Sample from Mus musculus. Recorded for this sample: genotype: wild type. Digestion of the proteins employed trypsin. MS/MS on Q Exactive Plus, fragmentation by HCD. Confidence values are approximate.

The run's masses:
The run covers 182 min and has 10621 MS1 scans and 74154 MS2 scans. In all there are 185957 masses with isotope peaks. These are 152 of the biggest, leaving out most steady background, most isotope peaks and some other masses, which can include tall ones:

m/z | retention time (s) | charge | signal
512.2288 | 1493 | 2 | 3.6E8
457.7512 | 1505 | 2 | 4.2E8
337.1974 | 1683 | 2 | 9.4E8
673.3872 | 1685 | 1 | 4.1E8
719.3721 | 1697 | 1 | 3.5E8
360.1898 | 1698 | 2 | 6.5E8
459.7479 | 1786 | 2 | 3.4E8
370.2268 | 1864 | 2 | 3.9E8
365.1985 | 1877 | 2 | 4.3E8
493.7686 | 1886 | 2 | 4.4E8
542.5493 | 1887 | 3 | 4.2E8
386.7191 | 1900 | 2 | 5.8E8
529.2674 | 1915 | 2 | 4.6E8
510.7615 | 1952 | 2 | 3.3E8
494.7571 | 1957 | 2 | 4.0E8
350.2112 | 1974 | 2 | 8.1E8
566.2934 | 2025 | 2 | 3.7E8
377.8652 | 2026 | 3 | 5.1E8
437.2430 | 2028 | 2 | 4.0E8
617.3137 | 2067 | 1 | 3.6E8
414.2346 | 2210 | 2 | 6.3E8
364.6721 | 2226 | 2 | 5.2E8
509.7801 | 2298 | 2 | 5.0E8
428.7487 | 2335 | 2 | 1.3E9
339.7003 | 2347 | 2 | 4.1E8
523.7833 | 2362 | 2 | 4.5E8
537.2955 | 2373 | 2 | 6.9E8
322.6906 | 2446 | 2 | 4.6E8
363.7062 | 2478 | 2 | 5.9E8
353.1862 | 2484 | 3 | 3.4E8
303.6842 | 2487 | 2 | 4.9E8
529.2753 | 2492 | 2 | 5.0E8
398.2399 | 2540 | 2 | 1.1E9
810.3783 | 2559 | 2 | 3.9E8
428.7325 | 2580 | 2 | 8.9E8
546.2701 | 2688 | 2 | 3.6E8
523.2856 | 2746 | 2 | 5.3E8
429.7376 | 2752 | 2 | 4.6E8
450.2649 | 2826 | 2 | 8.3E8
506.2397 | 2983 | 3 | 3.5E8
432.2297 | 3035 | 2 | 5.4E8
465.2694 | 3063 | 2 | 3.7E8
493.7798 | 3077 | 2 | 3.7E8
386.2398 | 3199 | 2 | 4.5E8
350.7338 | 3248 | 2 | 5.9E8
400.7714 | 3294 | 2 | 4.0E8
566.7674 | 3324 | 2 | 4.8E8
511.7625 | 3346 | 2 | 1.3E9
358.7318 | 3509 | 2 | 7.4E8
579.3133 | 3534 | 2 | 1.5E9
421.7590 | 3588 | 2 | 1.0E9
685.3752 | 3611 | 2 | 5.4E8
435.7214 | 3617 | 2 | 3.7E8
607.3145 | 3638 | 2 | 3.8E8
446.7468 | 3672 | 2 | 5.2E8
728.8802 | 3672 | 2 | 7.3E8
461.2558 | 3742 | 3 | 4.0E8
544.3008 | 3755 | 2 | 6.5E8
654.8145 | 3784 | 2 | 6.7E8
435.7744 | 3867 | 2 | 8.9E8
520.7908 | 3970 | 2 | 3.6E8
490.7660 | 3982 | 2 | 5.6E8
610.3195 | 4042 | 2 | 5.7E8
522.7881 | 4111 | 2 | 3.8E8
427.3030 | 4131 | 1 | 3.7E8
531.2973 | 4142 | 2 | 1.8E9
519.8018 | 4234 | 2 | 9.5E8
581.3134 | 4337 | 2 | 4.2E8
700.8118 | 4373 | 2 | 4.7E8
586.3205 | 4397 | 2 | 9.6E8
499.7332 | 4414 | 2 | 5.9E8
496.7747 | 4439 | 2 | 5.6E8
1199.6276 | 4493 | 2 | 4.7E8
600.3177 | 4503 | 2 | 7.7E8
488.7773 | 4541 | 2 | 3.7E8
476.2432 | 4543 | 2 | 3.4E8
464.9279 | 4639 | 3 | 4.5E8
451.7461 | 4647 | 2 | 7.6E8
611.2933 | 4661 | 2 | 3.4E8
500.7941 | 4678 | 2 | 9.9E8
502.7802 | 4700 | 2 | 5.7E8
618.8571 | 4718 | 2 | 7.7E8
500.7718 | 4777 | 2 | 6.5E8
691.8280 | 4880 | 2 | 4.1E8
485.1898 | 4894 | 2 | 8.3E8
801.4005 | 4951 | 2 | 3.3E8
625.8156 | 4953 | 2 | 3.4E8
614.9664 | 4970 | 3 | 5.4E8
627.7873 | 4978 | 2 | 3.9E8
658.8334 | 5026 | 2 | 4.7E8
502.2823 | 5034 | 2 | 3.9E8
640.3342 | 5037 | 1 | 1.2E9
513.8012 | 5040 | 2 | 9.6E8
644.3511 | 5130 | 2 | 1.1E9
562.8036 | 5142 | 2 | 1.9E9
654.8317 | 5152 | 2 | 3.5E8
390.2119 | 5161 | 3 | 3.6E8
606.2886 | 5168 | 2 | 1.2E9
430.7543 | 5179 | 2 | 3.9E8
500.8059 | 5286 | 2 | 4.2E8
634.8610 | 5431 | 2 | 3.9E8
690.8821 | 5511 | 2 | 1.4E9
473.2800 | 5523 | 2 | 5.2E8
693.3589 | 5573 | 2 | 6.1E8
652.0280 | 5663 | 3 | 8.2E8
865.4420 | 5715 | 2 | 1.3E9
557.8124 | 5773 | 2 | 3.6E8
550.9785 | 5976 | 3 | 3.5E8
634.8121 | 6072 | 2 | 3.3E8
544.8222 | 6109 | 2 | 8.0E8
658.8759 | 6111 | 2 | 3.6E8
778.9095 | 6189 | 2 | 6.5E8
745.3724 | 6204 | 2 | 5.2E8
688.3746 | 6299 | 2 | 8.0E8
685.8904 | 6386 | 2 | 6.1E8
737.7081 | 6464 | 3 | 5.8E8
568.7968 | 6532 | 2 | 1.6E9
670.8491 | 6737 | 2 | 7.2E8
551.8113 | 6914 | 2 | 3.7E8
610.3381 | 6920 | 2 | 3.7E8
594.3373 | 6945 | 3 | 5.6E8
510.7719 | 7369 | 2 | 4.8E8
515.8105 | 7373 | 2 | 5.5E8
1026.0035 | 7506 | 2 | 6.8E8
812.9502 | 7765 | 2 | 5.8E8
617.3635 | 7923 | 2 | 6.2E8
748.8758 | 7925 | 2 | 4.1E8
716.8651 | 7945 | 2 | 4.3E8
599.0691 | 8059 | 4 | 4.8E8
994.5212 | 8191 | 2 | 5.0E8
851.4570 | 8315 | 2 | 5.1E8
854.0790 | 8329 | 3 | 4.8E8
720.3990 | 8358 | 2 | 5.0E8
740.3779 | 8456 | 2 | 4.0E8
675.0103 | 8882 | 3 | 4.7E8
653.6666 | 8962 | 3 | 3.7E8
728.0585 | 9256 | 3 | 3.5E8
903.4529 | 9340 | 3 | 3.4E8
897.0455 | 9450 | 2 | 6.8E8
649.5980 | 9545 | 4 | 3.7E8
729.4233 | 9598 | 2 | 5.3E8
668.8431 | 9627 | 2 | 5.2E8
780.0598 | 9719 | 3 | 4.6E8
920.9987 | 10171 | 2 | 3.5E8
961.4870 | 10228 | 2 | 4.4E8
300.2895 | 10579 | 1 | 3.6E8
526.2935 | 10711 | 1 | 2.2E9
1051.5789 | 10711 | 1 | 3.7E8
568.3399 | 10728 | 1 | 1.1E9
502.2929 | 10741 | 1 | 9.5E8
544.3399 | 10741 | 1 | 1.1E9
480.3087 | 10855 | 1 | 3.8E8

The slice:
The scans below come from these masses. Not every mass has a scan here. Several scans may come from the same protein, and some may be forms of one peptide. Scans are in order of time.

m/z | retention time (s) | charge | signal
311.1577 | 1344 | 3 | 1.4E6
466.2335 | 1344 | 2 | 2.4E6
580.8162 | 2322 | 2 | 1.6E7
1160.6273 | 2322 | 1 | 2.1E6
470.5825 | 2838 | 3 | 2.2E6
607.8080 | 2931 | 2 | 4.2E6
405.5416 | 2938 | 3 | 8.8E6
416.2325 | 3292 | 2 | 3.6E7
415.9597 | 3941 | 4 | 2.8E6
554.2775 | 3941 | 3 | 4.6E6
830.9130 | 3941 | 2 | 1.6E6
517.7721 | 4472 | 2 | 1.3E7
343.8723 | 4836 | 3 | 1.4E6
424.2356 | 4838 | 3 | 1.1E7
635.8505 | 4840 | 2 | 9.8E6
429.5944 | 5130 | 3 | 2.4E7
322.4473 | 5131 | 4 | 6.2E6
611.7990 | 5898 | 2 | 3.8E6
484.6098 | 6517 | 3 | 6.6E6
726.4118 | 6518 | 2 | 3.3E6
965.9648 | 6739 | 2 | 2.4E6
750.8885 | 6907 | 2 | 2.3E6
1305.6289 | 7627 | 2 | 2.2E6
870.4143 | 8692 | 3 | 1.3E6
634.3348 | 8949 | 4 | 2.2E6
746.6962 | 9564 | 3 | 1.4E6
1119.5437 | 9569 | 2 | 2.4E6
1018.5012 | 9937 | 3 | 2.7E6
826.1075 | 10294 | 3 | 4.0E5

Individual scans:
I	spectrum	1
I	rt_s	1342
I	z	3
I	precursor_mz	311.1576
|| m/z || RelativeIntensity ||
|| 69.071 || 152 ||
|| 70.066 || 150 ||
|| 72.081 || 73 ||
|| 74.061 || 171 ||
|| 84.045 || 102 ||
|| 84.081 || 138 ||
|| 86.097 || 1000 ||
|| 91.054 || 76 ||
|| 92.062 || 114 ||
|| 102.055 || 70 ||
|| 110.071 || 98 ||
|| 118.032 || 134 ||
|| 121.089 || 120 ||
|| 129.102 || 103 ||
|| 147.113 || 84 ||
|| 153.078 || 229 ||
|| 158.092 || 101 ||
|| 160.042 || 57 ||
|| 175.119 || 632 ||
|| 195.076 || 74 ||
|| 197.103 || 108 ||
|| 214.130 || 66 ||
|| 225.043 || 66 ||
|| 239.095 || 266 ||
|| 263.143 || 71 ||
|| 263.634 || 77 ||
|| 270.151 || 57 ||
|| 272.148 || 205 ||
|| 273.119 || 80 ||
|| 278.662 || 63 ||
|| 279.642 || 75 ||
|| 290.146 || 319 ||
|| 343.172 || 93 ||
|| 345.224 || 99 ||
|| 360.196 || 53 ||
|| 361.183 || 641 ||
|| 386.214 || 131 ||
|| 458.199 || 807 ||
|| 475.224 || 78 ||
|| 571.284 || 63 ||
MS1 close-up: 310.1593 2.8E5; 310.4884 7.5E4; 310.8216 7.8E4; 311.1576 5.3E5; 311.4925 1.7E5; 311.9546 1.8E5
Explained peaks:
86.097	Imm-L/I
458.199	b4
361.183	y3
175.119	y1
290.146	y2
197.103	b2-NH3
84.045	Imm-E-H2O
158.092	y1-NH3
343.172	b3
273.119	y2-NH3
102.055	Imm-E
214.130	b2
571.284	b5
Assignment: GREDIADR
Confidence: 0.99
Protein: Ras/Rap GTPase-activating protein SynGAP (Syngap1, F6SEU4)

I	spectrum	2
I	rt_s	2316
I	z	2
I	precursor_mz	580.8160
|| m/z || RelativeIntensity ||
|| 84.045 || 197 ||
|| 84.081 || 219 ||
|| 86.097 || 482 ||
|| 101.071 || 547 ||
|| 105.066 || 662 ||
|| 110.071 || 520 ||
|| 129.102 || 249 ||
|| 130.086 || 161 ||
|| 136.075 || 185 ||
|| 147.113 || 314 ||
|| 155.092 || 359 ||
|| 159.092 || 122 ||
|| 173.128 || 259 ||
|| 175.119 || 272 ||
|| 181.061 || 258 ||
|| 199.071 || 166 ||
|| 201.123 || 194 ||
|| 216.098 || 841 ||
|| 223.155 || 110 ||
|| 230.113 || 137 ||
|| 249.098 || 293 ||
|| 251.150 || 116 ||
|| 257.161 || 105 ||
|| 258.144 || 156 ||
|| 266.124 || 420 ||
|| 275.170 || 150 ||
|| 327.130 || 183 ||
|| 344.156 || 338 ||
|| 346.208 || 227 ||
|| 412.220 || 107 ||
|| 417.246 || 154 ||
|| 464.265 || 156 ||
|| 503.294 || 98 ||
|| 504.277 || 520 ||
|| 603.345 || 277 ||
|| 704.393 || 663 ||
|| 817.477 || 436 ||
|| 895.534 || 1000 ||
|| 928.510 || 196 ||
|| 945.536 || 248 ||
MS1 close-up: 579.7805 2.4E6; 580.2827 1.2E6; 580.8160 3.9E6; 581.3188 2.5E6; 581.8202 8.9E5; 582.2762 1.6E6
Explained peaks:
216.098	b2
704.393	y7
101.071	Imm-Q
504.277	y5
86.097	Imm-L/I
817.477	y8
344.156	b3
147.113	y1
603.345	y6
173.128	internal TV-CO
129.102	y1-H2O
945.536	y9
346.208	y3
84.081	Imm-K-NH3
84.045	Imm-Q-NH3
928.510	y9-NH3
201.123	internal TV
327.130	b3-NH3
199.071	b2-NH3
130.086	y1-NH3
258.144	y2-NH3
464.265	y9-H2O^2+
417.246	y4
275.170	y2
230.113	internal SAA
257.161	y2-H2O
Assignment: SQQLTVSAAQK
Confidence: 0.99
Protein: Ras/Rap GTPase-activating protein SynGAP (Syngap1, F6SEU4)

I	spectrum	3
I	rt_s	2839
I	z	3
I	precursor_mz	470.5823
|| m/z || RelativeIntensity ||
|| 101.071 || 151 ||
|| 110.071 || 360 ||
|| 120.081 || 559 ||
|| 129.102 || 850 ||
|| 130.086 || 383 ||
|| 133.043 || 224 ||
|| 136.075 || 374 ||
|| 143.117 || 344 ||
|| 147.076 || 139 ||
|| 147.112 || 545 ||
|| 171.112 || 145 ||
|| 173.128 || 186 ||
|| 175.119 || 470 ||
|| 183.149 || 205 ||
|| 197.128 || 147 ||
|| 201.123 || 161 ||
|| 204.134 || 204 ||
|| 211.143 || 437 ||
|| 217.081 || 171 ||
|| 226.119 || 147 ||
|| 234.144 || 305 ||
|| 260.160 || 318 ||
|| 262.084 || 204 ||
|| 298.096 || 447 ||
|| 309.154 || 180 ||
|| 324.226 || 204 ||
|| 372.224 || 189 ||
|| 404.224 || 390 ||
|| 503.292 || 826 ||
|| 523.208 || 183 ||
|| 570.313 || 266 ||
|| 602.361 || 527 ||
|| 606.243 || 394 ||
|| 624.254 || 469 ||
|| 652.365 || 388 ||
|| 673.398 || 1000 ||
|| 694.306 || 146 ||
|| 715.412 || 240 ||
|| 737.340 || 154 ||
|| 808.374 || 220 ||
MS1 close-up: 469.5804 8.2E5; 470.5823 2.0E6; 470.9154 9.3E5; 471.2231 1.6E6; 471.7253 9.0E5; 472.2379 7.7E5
Explained peaks:
673.398	y6
503.292	y4
602.361	y5
175.119	y1
624.254	b5
298.096	b2
606.243	b5-H2O
404.224	y3
110.071	Imm-H
143.117	internal AV-CO
133.043	a1
808.374	b7
523.208	b4
737.340	b6
101.071	Imm-Q
226.119	internal PQ
171.112	internal AV
Assignment: C[Carbamidomethyl]HPQTIAVVQTR
Confidence: 0.99
Protein: Glycine dehydrogenase (decarboxylating), mitochondrial (Gldc, Q91W43)

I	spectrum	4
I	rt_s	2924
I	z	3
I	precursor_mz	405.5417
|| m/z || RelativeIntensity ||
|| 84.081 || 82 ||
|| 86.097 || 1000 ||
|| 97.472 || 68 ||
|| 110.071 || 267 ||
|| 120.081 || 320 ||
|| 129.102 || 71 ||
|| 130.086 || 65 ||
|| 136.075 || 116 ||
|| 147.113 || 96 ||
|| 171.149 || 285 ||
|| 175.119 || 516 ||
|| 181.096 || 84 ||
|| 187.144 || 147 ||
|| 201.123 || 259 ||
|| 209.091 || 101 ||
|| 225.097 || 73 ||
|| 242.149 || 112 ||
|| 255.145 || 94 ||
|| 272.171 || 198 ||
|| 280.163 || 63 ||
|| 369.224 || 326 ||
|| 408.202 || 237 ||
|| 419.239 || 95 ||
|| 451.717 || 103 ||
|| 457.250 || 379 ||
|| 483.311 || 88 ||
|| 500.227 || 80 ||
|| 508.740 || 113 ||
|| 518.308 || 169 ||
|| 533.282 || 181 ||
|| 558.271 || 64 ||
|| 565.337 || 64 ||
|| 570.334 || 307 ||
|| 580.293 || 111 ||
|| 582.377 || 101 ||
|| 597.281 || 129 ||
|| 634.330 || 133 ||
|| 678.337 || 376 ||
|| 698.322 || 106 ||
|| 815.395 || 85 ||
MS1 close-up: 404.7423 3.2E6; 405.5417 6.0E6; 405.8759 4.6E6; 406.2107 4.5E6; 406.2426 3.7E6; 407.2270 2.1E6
Explained peaks:
175.119	y1
678.337	y5
120.081	Imm-F
171.149	a2
110.071	Imm-H
408.202	y6^2+
272.171	y2
518.308	y4
508.740	y8^2+
451.717	y7^2+
419.239	y3
255.145	y2-NH3
815.395	y6
500.227	y8-NH3^2+
225.097	internal SH
558.271	y9^2+
Assignment: VVNSHC[Carbamidomethyl]VFPR
Confidence: 0.99
Protein: Ras/Rap GTPase-activating protein SynGAP (Syngap1, F6SEU4)

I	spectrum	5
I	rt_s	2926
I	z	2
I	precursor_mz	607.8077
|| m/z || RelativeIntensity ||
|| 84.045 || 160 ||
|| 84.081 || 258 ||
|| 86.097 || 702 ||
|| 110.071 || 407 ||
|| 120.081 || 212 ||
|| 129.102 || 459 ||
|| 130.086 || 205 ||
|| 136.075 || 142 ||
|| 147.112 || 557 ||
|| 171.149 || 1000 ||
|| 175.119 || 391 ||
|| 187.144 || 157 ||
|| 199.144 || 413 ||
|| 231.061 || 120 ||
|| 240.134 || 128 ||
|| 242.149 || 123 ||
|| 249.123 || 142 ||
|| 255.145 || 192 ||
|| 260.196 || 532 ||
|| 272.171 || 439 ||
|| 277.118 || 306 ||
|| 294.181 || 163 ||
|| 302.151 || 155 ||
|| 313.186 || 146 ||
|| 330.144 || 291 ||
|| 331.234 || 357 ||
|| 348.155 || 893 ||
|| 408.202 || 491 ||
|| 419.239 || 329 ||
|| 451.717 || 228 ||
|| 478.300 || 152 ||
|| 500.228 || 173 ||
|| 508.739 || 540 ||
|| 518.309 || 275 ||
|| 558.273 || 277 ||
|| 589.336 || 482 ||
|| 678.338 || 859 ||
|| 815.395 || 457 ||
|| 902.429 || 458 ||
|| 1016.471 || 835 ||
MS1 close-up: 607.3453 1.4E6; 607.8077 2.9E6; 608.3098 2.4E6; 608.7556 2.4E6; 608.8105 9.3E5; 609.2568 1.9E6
The same neutral mass as scan 4, in a different charge state and at about the same time. Recurring here: scan 4's y3, y4, y5, y6, y6^2+, y7^2+, y8^2+ and y9^2+.
Explained peaks:
171.149	a2
678.338	y5
1016.471	y8
508.739	y8^2+
408.202	y6^2+
902.429	y7
815.395	y6
272.171	y2
199.144	b2
110.071	Imm-H
175.119	y1
419.239	y3
558.273	y9^2+
518.309	y4
451.717	y7^2+
120.081	Imm-F
255.145	y2-NH3
500.228	y8-NH3^2+
313.186	b3
Assignment: VVNSHC[Carbamidomethyl]VFPR
Confidence: 0.99
Protein: Ras/Rap GTPase-activating protein SynGAP (Syngap1, F6SEU4)

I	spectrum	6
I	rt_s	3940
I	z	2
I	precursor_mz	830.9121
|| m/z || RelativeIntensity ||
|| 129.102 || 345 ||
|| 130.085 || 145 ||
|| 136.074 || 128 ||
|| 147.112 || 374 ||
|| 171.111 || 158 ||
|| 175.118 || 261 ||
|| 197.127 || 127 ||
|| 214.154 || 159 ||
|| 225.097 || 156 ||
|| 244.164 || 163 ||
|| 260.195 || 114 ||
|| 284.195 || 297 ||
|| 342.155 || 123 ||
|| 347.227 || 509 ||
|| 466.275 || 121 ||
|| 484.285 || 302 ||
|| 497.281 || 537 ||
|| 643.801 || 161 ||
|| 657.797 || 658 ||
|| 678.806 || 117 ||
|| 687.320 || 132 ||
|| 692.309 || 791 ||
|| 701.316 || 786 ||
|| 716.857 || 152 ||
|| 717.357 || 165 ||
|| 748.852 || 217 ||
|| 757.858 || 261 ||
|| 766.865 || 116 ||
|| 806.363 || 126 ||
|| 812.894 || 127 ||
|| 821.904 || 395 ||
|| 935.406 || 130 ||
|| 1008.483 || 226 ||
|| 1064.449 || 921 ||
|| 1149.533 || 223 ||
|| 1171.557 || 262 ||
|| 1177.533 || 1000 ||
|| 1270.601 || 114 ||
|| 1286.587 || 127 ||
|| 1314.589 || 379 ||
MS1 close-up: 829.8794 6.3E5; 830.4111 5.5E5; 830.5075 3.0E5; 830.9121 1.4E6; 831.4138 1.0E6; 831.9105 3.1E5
Explained peaks:
1177.533	b9
1064.449	b8
692.309	b11-H2O^2+
701.316	b11^2+
657.797	b10^2+
347.227	y3
821.904	precursor-H2O^2+
1314.589	b10
147.112	y1
129.102	y1-H2O
484.285	y4
757.858	b12^2+
1149.533	a9
748.852	b12-H2O^2+
717.357	y11^2+ M+1
225.097	internal HS
716.857	y11^2+
130.085	y1-NH3
935.406	b7
136.074	Imm-Y
1286.587	a10
806.363	b6
466.275	y4-H2O
260.195	y2
Assignment: LDREYEEEIHSLK
Confidence: 0.99
Protein: a variant or close relative of Ras/Rap GTPase-activating protein SynGAP (Syngap1, F6SEU4)

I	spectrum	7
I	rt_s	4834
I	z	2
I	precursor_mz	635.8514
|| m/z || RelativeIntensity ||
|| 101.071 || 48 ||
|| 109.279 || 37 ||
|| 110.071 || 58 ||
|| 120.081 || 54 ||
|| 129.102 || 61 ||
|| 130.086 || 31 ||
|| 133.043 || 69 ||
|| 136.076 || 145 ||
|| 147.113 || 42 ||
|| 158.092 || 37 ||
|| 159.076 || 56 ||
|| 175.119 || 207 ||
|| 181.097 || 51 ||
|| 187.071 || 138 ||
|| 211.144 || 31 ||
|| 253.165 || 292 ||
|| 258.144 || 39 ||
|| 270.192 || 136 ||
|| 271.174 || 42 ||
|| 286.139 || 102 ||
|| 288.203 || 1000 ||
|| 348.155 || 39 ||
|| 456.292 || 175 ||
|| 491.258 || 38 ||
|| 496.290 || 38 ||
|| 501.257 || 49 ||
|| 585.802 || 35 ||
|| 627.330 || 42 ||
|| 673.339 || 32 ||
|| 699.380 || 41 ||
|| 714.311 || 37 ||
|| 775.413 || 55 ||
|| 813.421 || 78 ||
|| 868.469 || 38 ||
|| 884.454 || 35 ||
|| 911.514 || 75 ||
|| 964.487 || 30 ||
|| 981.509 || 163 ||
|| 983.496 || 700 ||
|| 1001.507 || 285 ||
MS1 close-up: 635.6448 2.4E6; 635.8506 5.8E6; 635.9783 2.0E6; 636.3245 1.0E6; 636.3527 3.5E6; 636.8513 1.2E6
Explained peaks:
288.203	y2
983.496	b8
253.165	b2-NH3
1001.507	y8
175.119	y1
270.192	b2
775.413	y6
501.257	y8^2+
101.071	Imm-Q
271.174	y2-NH3
627.330	b5
496.290	b4
868.469	b7
158.092	y1-NH3
714.311	internal PEMLQD
Assignment: LRPEMLQDLR
Confidence: 0.99
Protein: Neuron-specific calcium-binding protein hippocalcin (Hpca, P84075)
Likely co-fragmented peptide: GEVITTYC[Carbamidomethyl]PANNEPIAR, 3+, precursor 635.65. Ions: b2 187.071, b3 286.139, y4 456.292, y6 699.380, y7 813.421, y8 884.454, y9 981.509

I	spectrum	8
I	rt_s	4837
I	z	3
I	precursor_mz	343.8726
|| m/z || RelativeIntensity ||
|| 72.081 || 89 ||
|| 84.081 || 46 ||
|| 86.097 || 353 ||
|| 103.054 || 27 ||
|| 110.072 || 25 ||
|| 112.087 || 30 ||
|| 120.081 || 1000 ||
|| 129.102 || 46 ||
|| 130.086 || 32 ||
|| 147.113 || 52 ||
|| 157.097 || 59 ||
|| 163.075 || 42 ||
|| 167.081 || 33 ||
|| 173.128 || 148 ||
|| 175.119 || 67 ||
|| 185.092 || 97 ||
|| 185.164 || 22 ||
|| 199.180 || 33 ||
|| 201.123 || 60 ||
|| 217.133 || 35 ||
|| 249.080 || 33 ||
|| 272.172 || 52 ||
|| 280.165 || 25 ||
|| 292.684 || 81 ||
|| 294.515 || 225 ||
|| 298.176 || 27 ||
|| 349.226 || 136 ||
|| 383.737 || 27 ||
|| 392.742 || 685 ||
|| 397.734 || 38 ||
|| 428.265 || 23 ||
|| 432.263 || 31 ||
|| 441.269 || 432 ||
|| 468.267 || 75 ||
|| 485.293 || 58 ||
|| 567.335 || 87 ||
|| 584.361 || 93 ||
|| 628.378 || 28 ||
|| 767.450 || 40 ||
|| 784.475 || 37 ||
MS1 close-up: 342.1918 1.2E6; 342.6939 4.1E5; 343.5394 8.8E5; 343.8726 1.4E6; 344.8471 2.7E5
Explained peaks:
86.097	Imm-L/I
349.226	y6^2+
584.361	y5
72.081	Imm-V
567.335	y5-NH3
292.684	y5^2+
175.119	y1
84.081	Imm-K-NH3
167.081	b3^2+
112.087	Imm-R-NH3
428.265	y4
Assignment: KM[Oxidation]GLRPGVR
Confidence: 0.95
Protein: Melanoma-associated antigen D1 (Maged1, Q9QYH6)

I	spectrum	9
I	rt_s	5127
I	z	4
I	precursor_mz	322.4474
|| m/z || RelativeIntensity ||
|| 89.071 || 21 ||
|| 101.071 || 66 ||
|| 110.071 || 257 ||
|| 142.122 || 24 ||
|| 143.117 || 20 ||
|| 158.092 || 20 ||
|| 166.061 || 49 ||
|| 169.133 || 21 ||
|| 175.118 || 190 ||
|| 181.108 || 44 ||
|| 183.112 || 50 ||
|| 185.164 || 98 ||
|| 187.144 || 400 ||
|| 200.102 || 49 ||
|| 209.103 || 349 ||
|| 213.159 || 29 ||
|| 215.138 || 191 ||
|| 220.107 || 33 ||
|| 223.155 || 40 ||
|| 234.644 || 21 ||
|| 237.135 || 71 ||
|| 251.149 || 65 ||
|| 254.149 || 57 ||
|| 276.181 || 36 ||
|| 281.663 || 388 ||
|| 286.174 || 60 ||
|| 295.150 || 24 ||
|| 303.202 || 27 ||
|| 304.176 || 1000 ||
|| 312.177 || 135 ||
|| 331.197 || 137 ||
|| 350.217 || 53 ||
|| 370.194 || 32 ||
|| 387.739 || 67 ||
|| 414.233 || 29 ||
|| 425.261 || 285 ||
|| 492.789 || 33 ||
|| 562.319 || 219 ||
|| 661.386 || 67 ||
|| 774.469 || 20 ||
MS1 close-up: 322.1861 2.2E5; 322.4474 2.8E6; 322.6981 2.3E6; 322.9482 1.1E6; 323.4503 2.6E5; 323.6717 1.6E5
Explained peaks:
187.144	a2
281.663	y4^2+
425.261	y3
110.071	Imm-H
562.319	y4
215.138	b2
175.118	y1
331.197	y5^2+
312.177	y2
185.164	internal VL-CO
237.135	internal VH
661.386	y5
387.739	y6^2+
101.071	Imm-Q
251.149	internal HL
286.174	b3
350.217	internal LVH
200.102	internal AQ
223.155	internal HL-CO
492.789	y8-NH3^2+
213.159	internal VL
414.233	b4
295.150	y2-NH3
774.469	y6
158.092	y1-NH3
Assignment: TIAQVLVHLHR
Confidence: 0.99
Protein: Gamma-soluble NSF attachment protein (Napg, Q9CWZ7)

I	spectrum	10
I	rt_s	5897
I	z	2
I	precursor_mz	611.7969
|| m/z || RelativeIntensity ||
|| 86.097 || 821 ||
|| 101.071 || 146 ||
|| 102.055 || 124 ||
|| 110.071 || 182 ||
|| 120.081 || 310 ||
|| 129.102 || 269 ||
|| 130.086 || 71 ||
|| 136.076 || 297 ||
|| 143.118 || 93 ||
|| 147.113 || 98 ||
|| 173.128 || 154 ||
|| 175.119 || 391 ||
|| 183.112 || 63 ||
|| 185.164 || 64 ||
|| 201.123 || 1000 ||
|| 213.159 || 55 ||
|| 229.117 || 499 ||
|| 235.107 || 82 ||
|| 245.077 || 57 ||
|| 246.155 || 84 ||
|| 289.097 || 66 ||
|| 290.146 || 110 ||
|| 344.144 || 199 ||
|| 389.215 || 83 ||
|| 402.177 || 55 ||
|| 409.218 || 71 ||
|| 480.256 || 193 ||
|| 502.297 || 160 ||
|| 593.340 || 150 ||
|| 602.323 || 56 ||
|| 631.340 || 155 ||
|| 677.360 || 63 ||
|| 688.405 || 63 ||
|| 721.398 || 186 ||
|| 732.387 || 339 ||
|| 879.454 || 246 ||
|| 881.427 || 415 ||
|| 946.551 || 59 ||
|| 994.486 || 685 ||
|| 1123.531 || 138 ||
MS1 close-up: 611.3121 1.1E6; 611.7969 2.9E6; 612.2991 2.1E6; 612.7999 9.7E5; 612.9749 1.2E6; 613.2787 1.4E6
Explained peaks:
201.123	a2
86.097	Imm-L/I
994.486	y8
229.117	b2
175.119	y1
732.387	y6
120.081	Imm-F
879.454	y7
344.144	b3
502.297	y4
631.340	y5
1123.531	y9
102.055	Imm-E
290.146	y2
389.215	y3
185.164	internal LV-CO
245.077	internal ED
213.159	internal LV
Assignment: VEDFTELVDR
Confidence: 0.90
Protein: Glycine dehydrogenase (decarboxylating), mitochondrial (Gldc, Q91W43)

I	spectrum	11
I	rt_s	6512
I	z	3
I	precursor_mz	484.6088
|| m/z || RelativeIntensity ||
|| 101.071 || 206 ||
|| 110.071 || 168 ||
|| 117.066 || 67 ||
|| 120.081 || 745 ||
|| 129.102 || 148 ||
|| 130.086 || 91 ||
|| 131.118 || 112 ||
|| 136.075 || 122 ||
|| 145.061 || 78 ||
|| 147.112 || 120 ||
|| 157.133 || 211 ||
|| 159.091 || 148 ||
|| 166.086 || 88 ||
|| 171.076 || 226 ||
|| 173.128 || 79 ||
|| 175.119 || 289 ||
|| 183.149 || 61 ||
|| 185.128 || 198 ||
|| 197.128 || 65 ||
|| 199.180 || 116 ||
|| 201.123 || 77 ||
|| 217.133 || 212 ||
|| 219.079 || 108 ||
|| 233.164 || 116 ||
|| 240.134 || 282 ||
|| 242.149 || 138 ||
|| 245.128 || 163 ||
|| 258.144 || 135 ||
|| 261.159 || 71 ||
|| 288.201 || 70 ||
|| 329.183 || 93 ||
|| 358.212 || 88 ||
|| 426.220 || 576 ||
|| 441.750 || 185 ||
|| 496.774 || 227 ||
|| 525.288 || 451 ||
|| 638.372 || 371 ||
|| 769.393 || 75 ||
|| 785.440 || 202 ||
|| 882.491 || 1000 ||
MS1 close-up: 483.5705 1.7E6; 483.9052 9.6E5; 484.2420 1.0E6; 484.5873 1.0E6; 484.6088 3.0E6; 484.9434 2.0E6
Explained peaks:
882.491	y8
120.081	Imm-F
426.220	y4
525.288	y5
638.372	y6
175.119	y1
240.134	b3-H2O
217.133	internal PF-CO
157.133	internal LA-CO
101.071	Imm-Q
785.440	y7
185.128	internal LA
441.750	y8^2+
110.071	Imm-H
245.128	internal PF
242.149	internal LQ
258.144	b3
233.164	internal FL-CO
329.183	b4
358.212	internal PFL
173.128	internal SL-CO
145.061	b2
201.123	internal SL
261.159	internal FL
117.066	a2
Assignment: GSLALQPFLVGGHR
Confidence: 0.99
Protein: Leucine-rich repeat LGI family member 3 (Lgi3, Q8K406)

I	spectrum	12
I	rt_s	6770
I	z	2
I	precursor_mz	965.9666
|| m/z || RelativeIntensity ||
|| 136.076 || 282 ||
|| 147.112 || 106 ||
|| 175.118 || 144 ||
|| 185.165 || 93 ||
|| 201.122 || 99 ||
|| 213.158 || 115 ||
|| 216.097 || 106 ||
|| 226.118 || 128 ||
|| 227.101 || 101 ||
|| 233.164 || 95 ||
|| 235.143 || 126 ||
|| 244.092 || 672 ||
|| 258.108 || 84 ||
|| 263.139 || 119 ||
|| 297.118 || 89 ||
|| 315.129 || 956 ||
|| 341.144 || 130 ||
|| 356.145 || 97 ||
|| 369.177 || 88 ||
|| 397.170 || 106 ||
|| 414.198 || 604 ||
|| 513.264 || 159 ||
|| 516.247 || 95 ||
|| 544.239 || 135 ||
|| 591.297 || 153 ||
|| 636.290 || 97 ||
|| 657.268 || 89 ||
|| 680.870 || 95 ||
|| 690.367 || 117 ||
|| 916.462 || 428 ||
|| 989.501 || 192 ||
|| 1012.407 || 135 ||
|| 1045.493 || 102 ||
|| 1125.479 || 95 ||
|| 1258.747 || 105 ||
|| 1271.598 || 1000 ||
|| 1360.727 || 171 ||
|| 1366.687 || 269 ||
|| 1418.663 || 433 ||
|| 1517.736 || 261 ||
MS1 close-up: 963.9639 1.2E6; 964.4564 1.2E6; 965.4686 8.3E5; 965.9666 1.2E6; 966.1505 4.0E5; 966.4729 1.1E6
Explained peaks:
1271.598	y11
315.129	b3
244.092	b2
414.198	b4
1418.663	y12
916.462	y8
1517.736	y13
513.264	b5
591.297	y5
690.367	y6
216.097	a2
397.170	b4-NH3
147.112	y1
1045.493	y9
227.101	internal PE
356.145	internal PEE
297.118	b3-H2O
657.268	internal PEVSED
Assignment: NEAVVFPEEPEVSEDLK
Confidence: 0.99
Protein: Calcium/calmodulin-dependent protein kinase kinase 1 (Camkk1, Q8VBY2)

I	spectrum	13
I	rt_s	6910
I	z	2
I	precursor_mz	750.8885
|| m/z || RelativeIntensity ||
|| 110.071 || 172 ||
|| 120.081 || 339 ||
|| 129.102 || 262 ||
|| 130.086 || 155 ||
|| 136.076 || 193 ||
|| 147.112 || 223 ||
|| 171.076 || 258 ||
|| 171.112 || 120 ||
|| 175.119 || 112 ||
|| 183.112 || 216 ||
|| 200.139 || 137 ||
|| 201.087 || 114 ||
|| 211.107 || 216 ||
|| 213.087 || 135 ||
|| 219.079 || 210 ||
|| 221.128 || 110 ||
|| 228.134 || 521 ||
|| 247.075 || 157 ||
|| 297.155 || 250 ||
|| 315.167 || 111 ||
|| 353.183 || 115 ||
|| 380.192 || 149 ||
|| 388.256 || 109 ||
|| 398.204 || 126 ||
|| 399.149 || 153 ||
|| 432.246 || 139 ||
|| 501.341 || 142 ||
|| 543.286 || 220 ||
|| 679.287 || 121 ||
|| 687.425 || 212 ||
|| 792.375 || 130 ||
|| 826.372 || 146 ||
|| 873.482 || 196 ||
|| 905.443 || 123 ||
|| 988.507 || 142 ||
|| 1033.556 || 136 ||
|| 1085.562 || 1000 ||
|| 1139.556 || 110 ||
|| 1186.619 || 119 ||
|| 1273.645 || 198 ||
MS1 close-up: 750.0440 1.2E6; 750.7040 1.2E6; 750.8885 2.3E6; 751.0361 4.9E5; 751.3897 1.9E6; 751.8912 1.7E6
Explained peaks:
1085.562	y9
228.134	b2
129.102	y1-H2O
297.155	b3-H2O
147.112	y1
543.286	y9^2+
211.107	b2-NH3
687.425	y5
1273.645	y11
873.482	y7
130.086	y1-NH3
399.149	internal PDAD
501.341	y4
988.507	y8
200.139	a2
213.087	internal PD
398.204	b4-H2O
1186.619	y10
315.167	b3
388.256	y3
Assignment: LNSTPDADWLQLK
Confidence: 0.99
Protein: Zinc transporter ZIP10 (Slc39a10, Q6P5F6)

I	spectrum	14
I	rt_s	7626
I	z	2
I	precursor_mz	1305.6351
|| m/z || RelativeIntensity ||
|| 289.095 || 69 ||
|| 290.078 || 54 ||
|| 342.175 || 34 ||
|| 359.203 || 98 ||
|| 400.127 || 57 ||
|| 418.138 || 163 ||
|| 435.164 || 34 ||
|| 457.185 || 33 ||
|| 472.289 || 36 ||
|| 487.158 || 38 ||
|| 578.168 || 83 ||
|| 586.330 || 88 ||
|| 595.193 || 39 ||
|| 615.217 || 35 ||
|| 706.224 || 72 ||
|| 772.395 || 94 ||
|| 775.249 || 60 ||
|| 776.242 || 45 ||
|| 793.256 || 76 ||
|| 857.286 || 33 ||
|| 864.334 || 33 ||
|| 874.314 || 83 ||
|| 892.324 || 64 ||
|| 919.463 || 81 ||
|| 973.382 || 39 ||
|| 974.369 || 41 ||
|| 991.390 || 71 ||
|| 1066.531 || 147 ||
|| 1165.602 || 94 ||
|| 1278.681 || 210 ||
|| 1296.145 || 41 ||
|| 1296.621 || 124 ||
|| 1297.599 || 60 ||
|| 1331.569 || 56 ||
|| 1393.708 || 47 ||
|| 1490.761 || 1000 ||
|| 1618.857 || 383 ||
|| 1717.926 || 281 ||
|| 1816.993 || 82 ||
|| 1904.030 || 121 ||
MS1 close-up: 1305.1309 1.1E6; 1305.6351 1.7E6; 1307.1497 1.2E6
Explained peaks:
1490.761	y13
1618.857	y14
1717.926	y15
1278.681	y11
418.138	b3
1066.531	y9
1296.621	precursor-NH3^2+
1904.030	y17
359.203	y3
1165.602	y10
772.395	y7
586.330	y5
874.314	b7-H2O
578.168	b4
1816.993	y16
919.463	y8
793.256	b6
706.224	b5
991.390	b8
289.095	internal QC[Carbamidomethyl]
892.324	b7
775.249	b6-H2O
400.127	b3-H2O
1331.569	b11
290.078	b2
1393.708	y12
974.369	b8-NH3
973.382	b8-H2O
472.289	y4
342.175	y3-NH3
864.334	a7
Assignment: C[Carbamidomethyl]EQC[Carbamidomethyl]QSVVKPDIVFFGENLPSR picked at isotope +1
Confidence: 0.99
Protein: NAD-dependent protein deacetylase sirtuin-2 (Sirt2, Q8VDQ8)

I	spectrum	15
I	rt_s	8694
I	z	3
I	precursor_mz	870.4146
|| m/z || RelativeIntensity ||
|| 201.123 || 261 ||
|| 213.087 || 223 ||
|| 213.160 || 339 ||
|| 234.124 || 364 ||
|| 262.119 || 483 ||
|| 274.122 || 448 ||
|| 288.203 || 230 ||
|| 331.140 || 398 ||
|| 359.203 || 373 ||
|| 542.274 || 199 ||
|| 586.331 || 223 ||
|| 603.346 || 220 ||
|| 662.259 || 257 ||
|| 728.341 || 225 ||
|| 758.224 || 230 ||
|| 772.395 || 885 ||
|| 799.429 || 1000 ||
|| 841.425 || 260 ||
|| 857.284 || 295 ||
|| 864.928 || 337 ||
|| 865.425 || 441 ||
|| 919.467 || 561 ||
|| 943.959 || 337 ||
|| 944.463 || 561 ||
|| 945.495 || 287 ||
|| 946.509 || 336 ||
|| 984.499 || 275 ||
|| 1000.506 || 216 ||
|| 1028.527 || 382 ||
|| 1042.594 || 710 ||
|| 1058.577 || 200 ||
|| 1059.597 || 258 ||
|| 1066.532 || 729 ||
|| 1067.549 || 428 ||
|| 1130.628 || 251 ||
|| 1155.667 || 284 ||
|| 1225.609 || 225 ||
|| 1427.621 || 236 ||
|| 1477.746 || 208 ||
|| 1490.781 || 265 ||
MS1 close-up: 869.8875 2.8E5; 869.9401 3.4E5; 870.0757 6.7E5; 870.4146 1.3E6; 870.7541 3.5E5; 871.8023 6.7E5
Explained peaks:
772.395	y7
1066.532	y9
919.467	y8
359.203	y3
1427.621	b12-NH3
586.331	y5
Assignment: C[Carbamidomethyl]EQC[Carbamidomethyl]QSVVKPDIVFFGENLPSR
Confidence: 0.90
Protein: NAD-dependent protein deacetylase sirtuin-2 (Sirt2, Q8VDQ8)

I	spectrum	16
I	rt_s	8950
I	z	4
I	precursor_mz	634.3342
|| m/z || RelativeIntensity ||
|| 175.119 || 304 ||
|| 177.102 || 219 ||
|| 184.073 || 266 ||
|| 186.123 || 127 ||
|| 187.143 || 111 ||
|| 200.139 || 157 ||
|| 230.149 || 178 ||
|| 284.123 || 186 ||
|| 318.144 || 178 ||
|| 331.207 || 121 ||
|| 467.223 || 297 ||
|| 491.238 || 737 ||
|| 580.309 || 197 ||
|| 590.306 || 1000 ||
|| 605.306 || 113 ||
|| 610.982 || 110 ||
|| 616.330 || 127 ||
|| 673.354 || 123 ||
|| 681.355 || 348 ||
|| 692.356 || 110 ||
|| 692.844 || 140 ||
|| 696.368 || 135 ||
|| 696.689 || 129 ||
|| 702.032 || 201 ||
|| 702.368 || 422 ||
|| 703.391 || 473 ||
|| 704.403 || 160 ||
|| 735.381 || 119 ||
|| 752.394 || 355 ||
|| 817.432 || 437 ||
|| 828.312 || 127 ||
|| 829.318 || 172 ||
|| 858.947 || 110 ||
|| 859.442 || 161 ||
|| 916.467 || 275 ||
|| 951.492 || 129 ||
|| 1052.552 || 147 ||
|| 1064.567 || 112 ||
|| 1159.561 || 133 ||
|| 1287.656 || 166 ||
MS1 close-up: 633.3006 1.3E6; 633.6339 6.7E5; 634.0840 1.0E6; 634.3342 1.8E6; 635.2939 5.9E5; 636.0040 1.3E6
Explained peaks:
590.306	y5
491.238	y4
703.391	y6
817.432	y7
702.368	y17^3+ M+1
175.119	y1
916.467	b15^2+
184.073	b2-H2O
702.032	y17^3+
230.149	internal TK
859.442	b14^2+
1052.552	y17^2+
186.123	internal GK
331.207	y3
Assignment: [Carbamyl]-ASTKPLSRFWEWGKNIVC[Carbamidomethyl]VGR
Confidence: 0.35
Protein: Oxaloacetate tautomerase FAHD1, mitochondrial (Fahd1, Q8R0F8), if the peptide is right

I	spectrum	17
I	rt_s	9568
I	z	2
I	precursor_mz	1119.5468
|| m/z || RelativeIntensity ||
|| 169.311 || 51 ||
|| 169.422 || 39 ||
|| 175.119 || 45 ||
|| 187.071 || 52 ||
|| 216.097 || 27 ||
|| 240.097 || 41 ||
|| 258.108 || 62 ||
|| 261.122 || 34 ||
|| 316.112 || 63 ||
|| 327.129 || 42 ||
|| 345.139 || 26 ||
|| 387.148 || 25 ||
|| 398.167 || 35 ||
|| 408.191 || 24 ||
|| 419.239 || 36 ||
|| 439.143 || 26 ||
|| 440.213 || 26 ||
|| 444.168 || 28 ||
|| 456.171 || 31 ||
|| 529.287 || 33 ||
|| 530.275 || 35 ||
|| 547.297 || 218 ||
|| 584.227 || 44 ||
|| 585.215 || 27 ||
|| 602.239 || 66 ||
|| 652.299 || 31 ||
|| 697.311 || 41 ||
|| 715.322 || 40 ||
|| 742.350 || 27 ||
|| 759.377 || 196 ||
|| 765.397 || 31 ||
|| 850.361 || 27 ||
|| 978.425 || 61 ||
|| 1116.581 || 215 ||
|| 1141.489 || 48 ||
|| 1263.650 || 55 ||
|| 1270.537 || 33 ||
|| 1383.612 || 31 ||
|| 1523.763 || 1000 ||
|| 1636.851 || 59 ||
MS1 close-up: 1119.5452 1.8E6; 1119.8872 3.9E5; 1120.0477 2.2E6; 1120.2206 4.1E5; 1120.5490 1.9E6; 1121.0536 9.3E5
Explained peaks:
1523.763	y12
547.297	y4
1116.581	y9
759.377	y6
602.239	b6
316.112	b3
258.108	internal EQ
1636.851	y13
1263.650	y10
187.071	b2
175.119	y1
584.227	b6-H2O
327.129	internal EQS-H2O
697.311	b7-H2O
240.097	internal EQ-H2O
715.322	b7
419.239	y3
530.275	y4-NH3
261.122	internal PY
529.287	y4-H2O
765.397	internal PYFPFI
444.168	b4
585.215	b6-NH3
216.097	internal QS
742.350	y6-NH3
345.139	internal EQS
387.148	internal EEQ
408.191	internal PYF
Assignment: GEEQSAIPYFPFIPDQPFR
Confidence: 0.99
Protein: Galectin-related protein (Lgalsl, Q8VED9)

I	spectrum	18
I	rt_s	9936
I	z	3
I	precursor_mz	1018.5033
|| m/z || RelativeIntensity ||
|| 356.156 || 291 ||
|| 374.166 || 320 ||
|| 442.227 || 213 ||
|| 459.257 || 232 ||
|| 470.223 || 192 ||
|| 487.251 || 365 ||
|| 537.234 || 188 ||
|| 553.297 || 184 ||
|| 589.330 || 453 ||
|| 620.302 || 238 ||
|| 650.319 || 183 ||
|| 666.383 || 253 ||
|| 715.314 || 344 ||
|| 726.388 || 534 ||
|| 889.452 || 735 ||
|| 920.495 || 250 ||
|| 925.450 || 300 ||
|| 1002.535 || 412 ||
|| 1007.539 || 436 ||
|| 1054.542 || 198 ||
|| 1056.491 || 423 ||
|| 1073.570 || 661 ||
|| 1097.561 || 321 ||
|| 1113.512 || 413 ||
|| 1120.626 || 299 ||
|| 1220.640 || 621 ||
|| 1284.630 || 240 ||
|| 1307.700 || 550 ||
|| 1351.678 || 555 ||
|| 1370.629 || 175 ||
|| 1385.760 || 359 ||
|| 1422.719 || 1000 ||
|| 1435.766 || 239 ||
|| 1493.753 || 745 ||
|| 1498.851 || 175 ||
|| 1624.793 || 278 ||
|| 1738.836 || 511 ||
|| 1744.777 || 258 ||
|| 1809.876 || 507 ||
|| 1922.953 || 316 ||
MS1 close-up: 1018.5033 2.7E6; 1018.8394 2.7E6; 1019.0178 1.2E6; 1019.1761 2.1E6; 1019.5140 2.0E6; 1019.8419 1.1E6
Explained peaks:
1422.719	y13
1493.753	y14
889.452	y8
1073.570	y10
1220.640	y11
1351.678	y12
726.388	y7
1738.836	y16
1809.876	y17
589.330	y6
1002.535	y9
487.251	b5
374.166	b4
1922.953	y18
356.156	b4-H2O
1624.793	y15
459.257	a5
470.223	b5-NH3
Assignment: ATSNIC[Carbamidomethyl]TAQALLANMAAMFAIYHGSQGLK
Confidence: 0.99
Protein: Glycine dehydrogenase (decarboxylating), mitochondrial (Gldc, Q91W43)

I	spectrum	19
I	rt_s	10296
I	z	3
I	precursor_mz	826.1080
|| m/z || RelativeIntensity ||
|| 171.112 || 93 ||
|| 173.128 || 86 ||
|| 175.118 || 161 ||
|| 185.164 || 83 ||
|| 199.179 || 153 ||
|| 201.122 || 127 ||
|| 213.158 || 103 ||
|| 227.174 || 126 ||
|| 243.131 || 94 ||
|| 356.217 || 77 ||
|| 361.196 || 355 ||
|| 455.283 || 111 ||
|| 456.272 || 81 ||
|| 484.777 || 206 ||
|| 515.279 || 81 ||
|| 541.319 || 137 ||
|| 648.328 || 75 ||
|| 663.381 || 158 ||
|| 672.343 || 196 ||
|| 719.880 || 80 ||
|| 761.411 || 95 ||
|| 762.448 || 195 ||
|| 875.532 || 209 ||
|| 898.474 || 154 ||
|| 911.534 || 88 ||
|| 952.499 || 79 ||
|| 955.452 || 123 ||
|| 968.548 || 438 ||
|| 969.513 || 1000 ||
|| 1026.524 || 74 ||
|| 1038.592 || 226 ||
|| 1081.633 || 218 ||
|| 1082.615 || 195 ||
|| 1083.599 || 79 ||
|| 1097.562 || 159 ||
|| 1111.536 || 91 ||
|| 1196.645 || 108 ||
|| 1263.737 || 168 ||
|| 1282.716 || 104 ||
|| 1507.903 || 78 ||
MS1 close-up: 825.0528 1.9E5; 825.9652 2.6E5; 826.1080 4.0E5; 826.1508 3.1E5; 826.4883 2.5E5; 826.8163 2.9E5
Explained peaks:
1038.592	y8
875.532	y7
762.448	y6
175.118	y1
663.381	y5
199.179	a2
227.174	b2
455.283	b4
356.217	b3
Assignment: LIEVLDDPAEDNLYLVFDLLR picked at isotope +1
Confidence: 0.90
Protein: Calcium/calmodulin-dependent protein kinase kinase 1 (Camkk1, Q8VBY2)

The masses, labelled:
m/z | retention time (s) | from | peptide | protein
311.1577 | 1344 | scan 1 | GREDIADR | Syngap1
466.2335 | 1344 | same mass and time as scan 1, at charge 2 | GREDIADR | Syngap1
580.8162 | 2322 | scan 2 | SQQLTVSAAQK | Syngap1
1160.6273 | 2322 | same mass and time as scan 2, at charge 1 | SQQLTVSAAQK | Syngap1
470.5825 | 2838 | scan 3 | C[Carbamidomethyl]HPQTIAVVQTR | Gldc
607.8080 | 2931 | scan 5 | VVNSHC[Carbamidomethyl]VFPR | Syngap1
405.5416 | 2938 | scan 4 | VVNSHC[Carbamidomethyl]VFPR | Syngap1
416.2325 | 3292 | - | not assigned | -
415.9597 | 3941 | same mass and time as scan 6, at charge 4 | LDREYEEEIHSLK | a variant or close relative of Syngap1
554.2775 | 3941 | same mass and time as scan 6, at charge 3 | LDREYEEEIHSLK | a variant or close relative of Syngap1
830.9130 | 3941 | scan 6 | LDREYEEEIHSLK | a variant or close relative of Syngap1
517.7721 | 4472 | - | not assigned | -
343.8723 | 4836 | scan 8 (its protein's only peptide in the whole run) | KM[Oxidation]GLRPGVR | Maged1 (rests on one peptide)
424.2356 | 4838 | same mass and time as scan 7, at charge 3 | LRPEMLQDLR | Hpca
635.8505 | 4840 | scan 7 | LRPEMLQDLR | Hpca
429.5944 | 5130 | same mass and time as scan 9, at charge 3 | TIAQVLVHLHR | Napg
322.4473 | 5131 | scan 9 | TIAQVLVHLHR | Napg
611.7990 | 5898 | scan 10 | VEDFTELVDR | Gldc
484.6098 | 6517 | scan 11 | GSLALQPFLVGGHR | Lgi3
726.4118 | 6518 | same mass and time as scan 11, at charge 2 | GSLALQPFLVGGHR | Lgi3
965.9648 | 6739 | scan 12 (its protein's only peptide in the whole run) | NEAVVFPEEPEVSEDLK | Camkk1 (rests on one peptide)
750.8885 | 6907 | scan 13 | LNSTPDADWLQLK | Slc39a10
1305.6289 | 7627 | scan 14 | C[Carbamidomethyl]EQC[Carbamidomethyl]QSVVKPDIVFFGENLPSR picked at isotope +1 | Sirt2
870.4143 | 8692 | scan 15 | C[Carbamidomethyl]EQC[Carbamidomethyl]QSVVKPDIVFFGENLPSR | Sirt2
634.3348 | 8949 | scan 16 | [Carbamyl]-ASTKPLSRFWEWGKNIVC[Carbamidomethyl]VGR (only a guess) | Fahd1, if the peptide is right
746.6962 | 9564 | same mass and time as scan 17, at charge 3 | GEEQSAIPYFPFIPDQPFR | Lgalsl
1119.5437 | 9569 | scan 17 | GEEQSAIPYFPFIPDQPFR | Lgalsl
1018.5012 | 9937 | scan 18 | ATSNIC[Carbamidomethyl]TAQALLANMAAMFAIYHGSQGLK | Gldc
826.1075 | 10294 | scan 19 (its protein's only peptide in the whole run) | LIEVLDDPAEDNLYLVFDLLR picked at isotope +1 | Camkk1 (rests on one peptide)

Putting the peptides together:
- Scans 1, 2, 4, 5 and 6: 4 peptides of Ras/Rap GTPase-activating protein SynGAP (Syngap1, F6SEU4) or of its close relatives.
- Scans 3, 10 and 18: 3 peptides of Glycine dehydrogenase (decarboxylating), mitochondrial (Gldc, Q91W43). These scans cover residues 230-241, 278-287 and 382-410 of its 1025 residues.
- Scans 12 and 19: 2 peptides of Calcium/calmodulin-dependent protein kinase kinase 1 (Camkk1, Q8VBY2). These scans cover residues 214-234 and 367-383 of its 505 residues.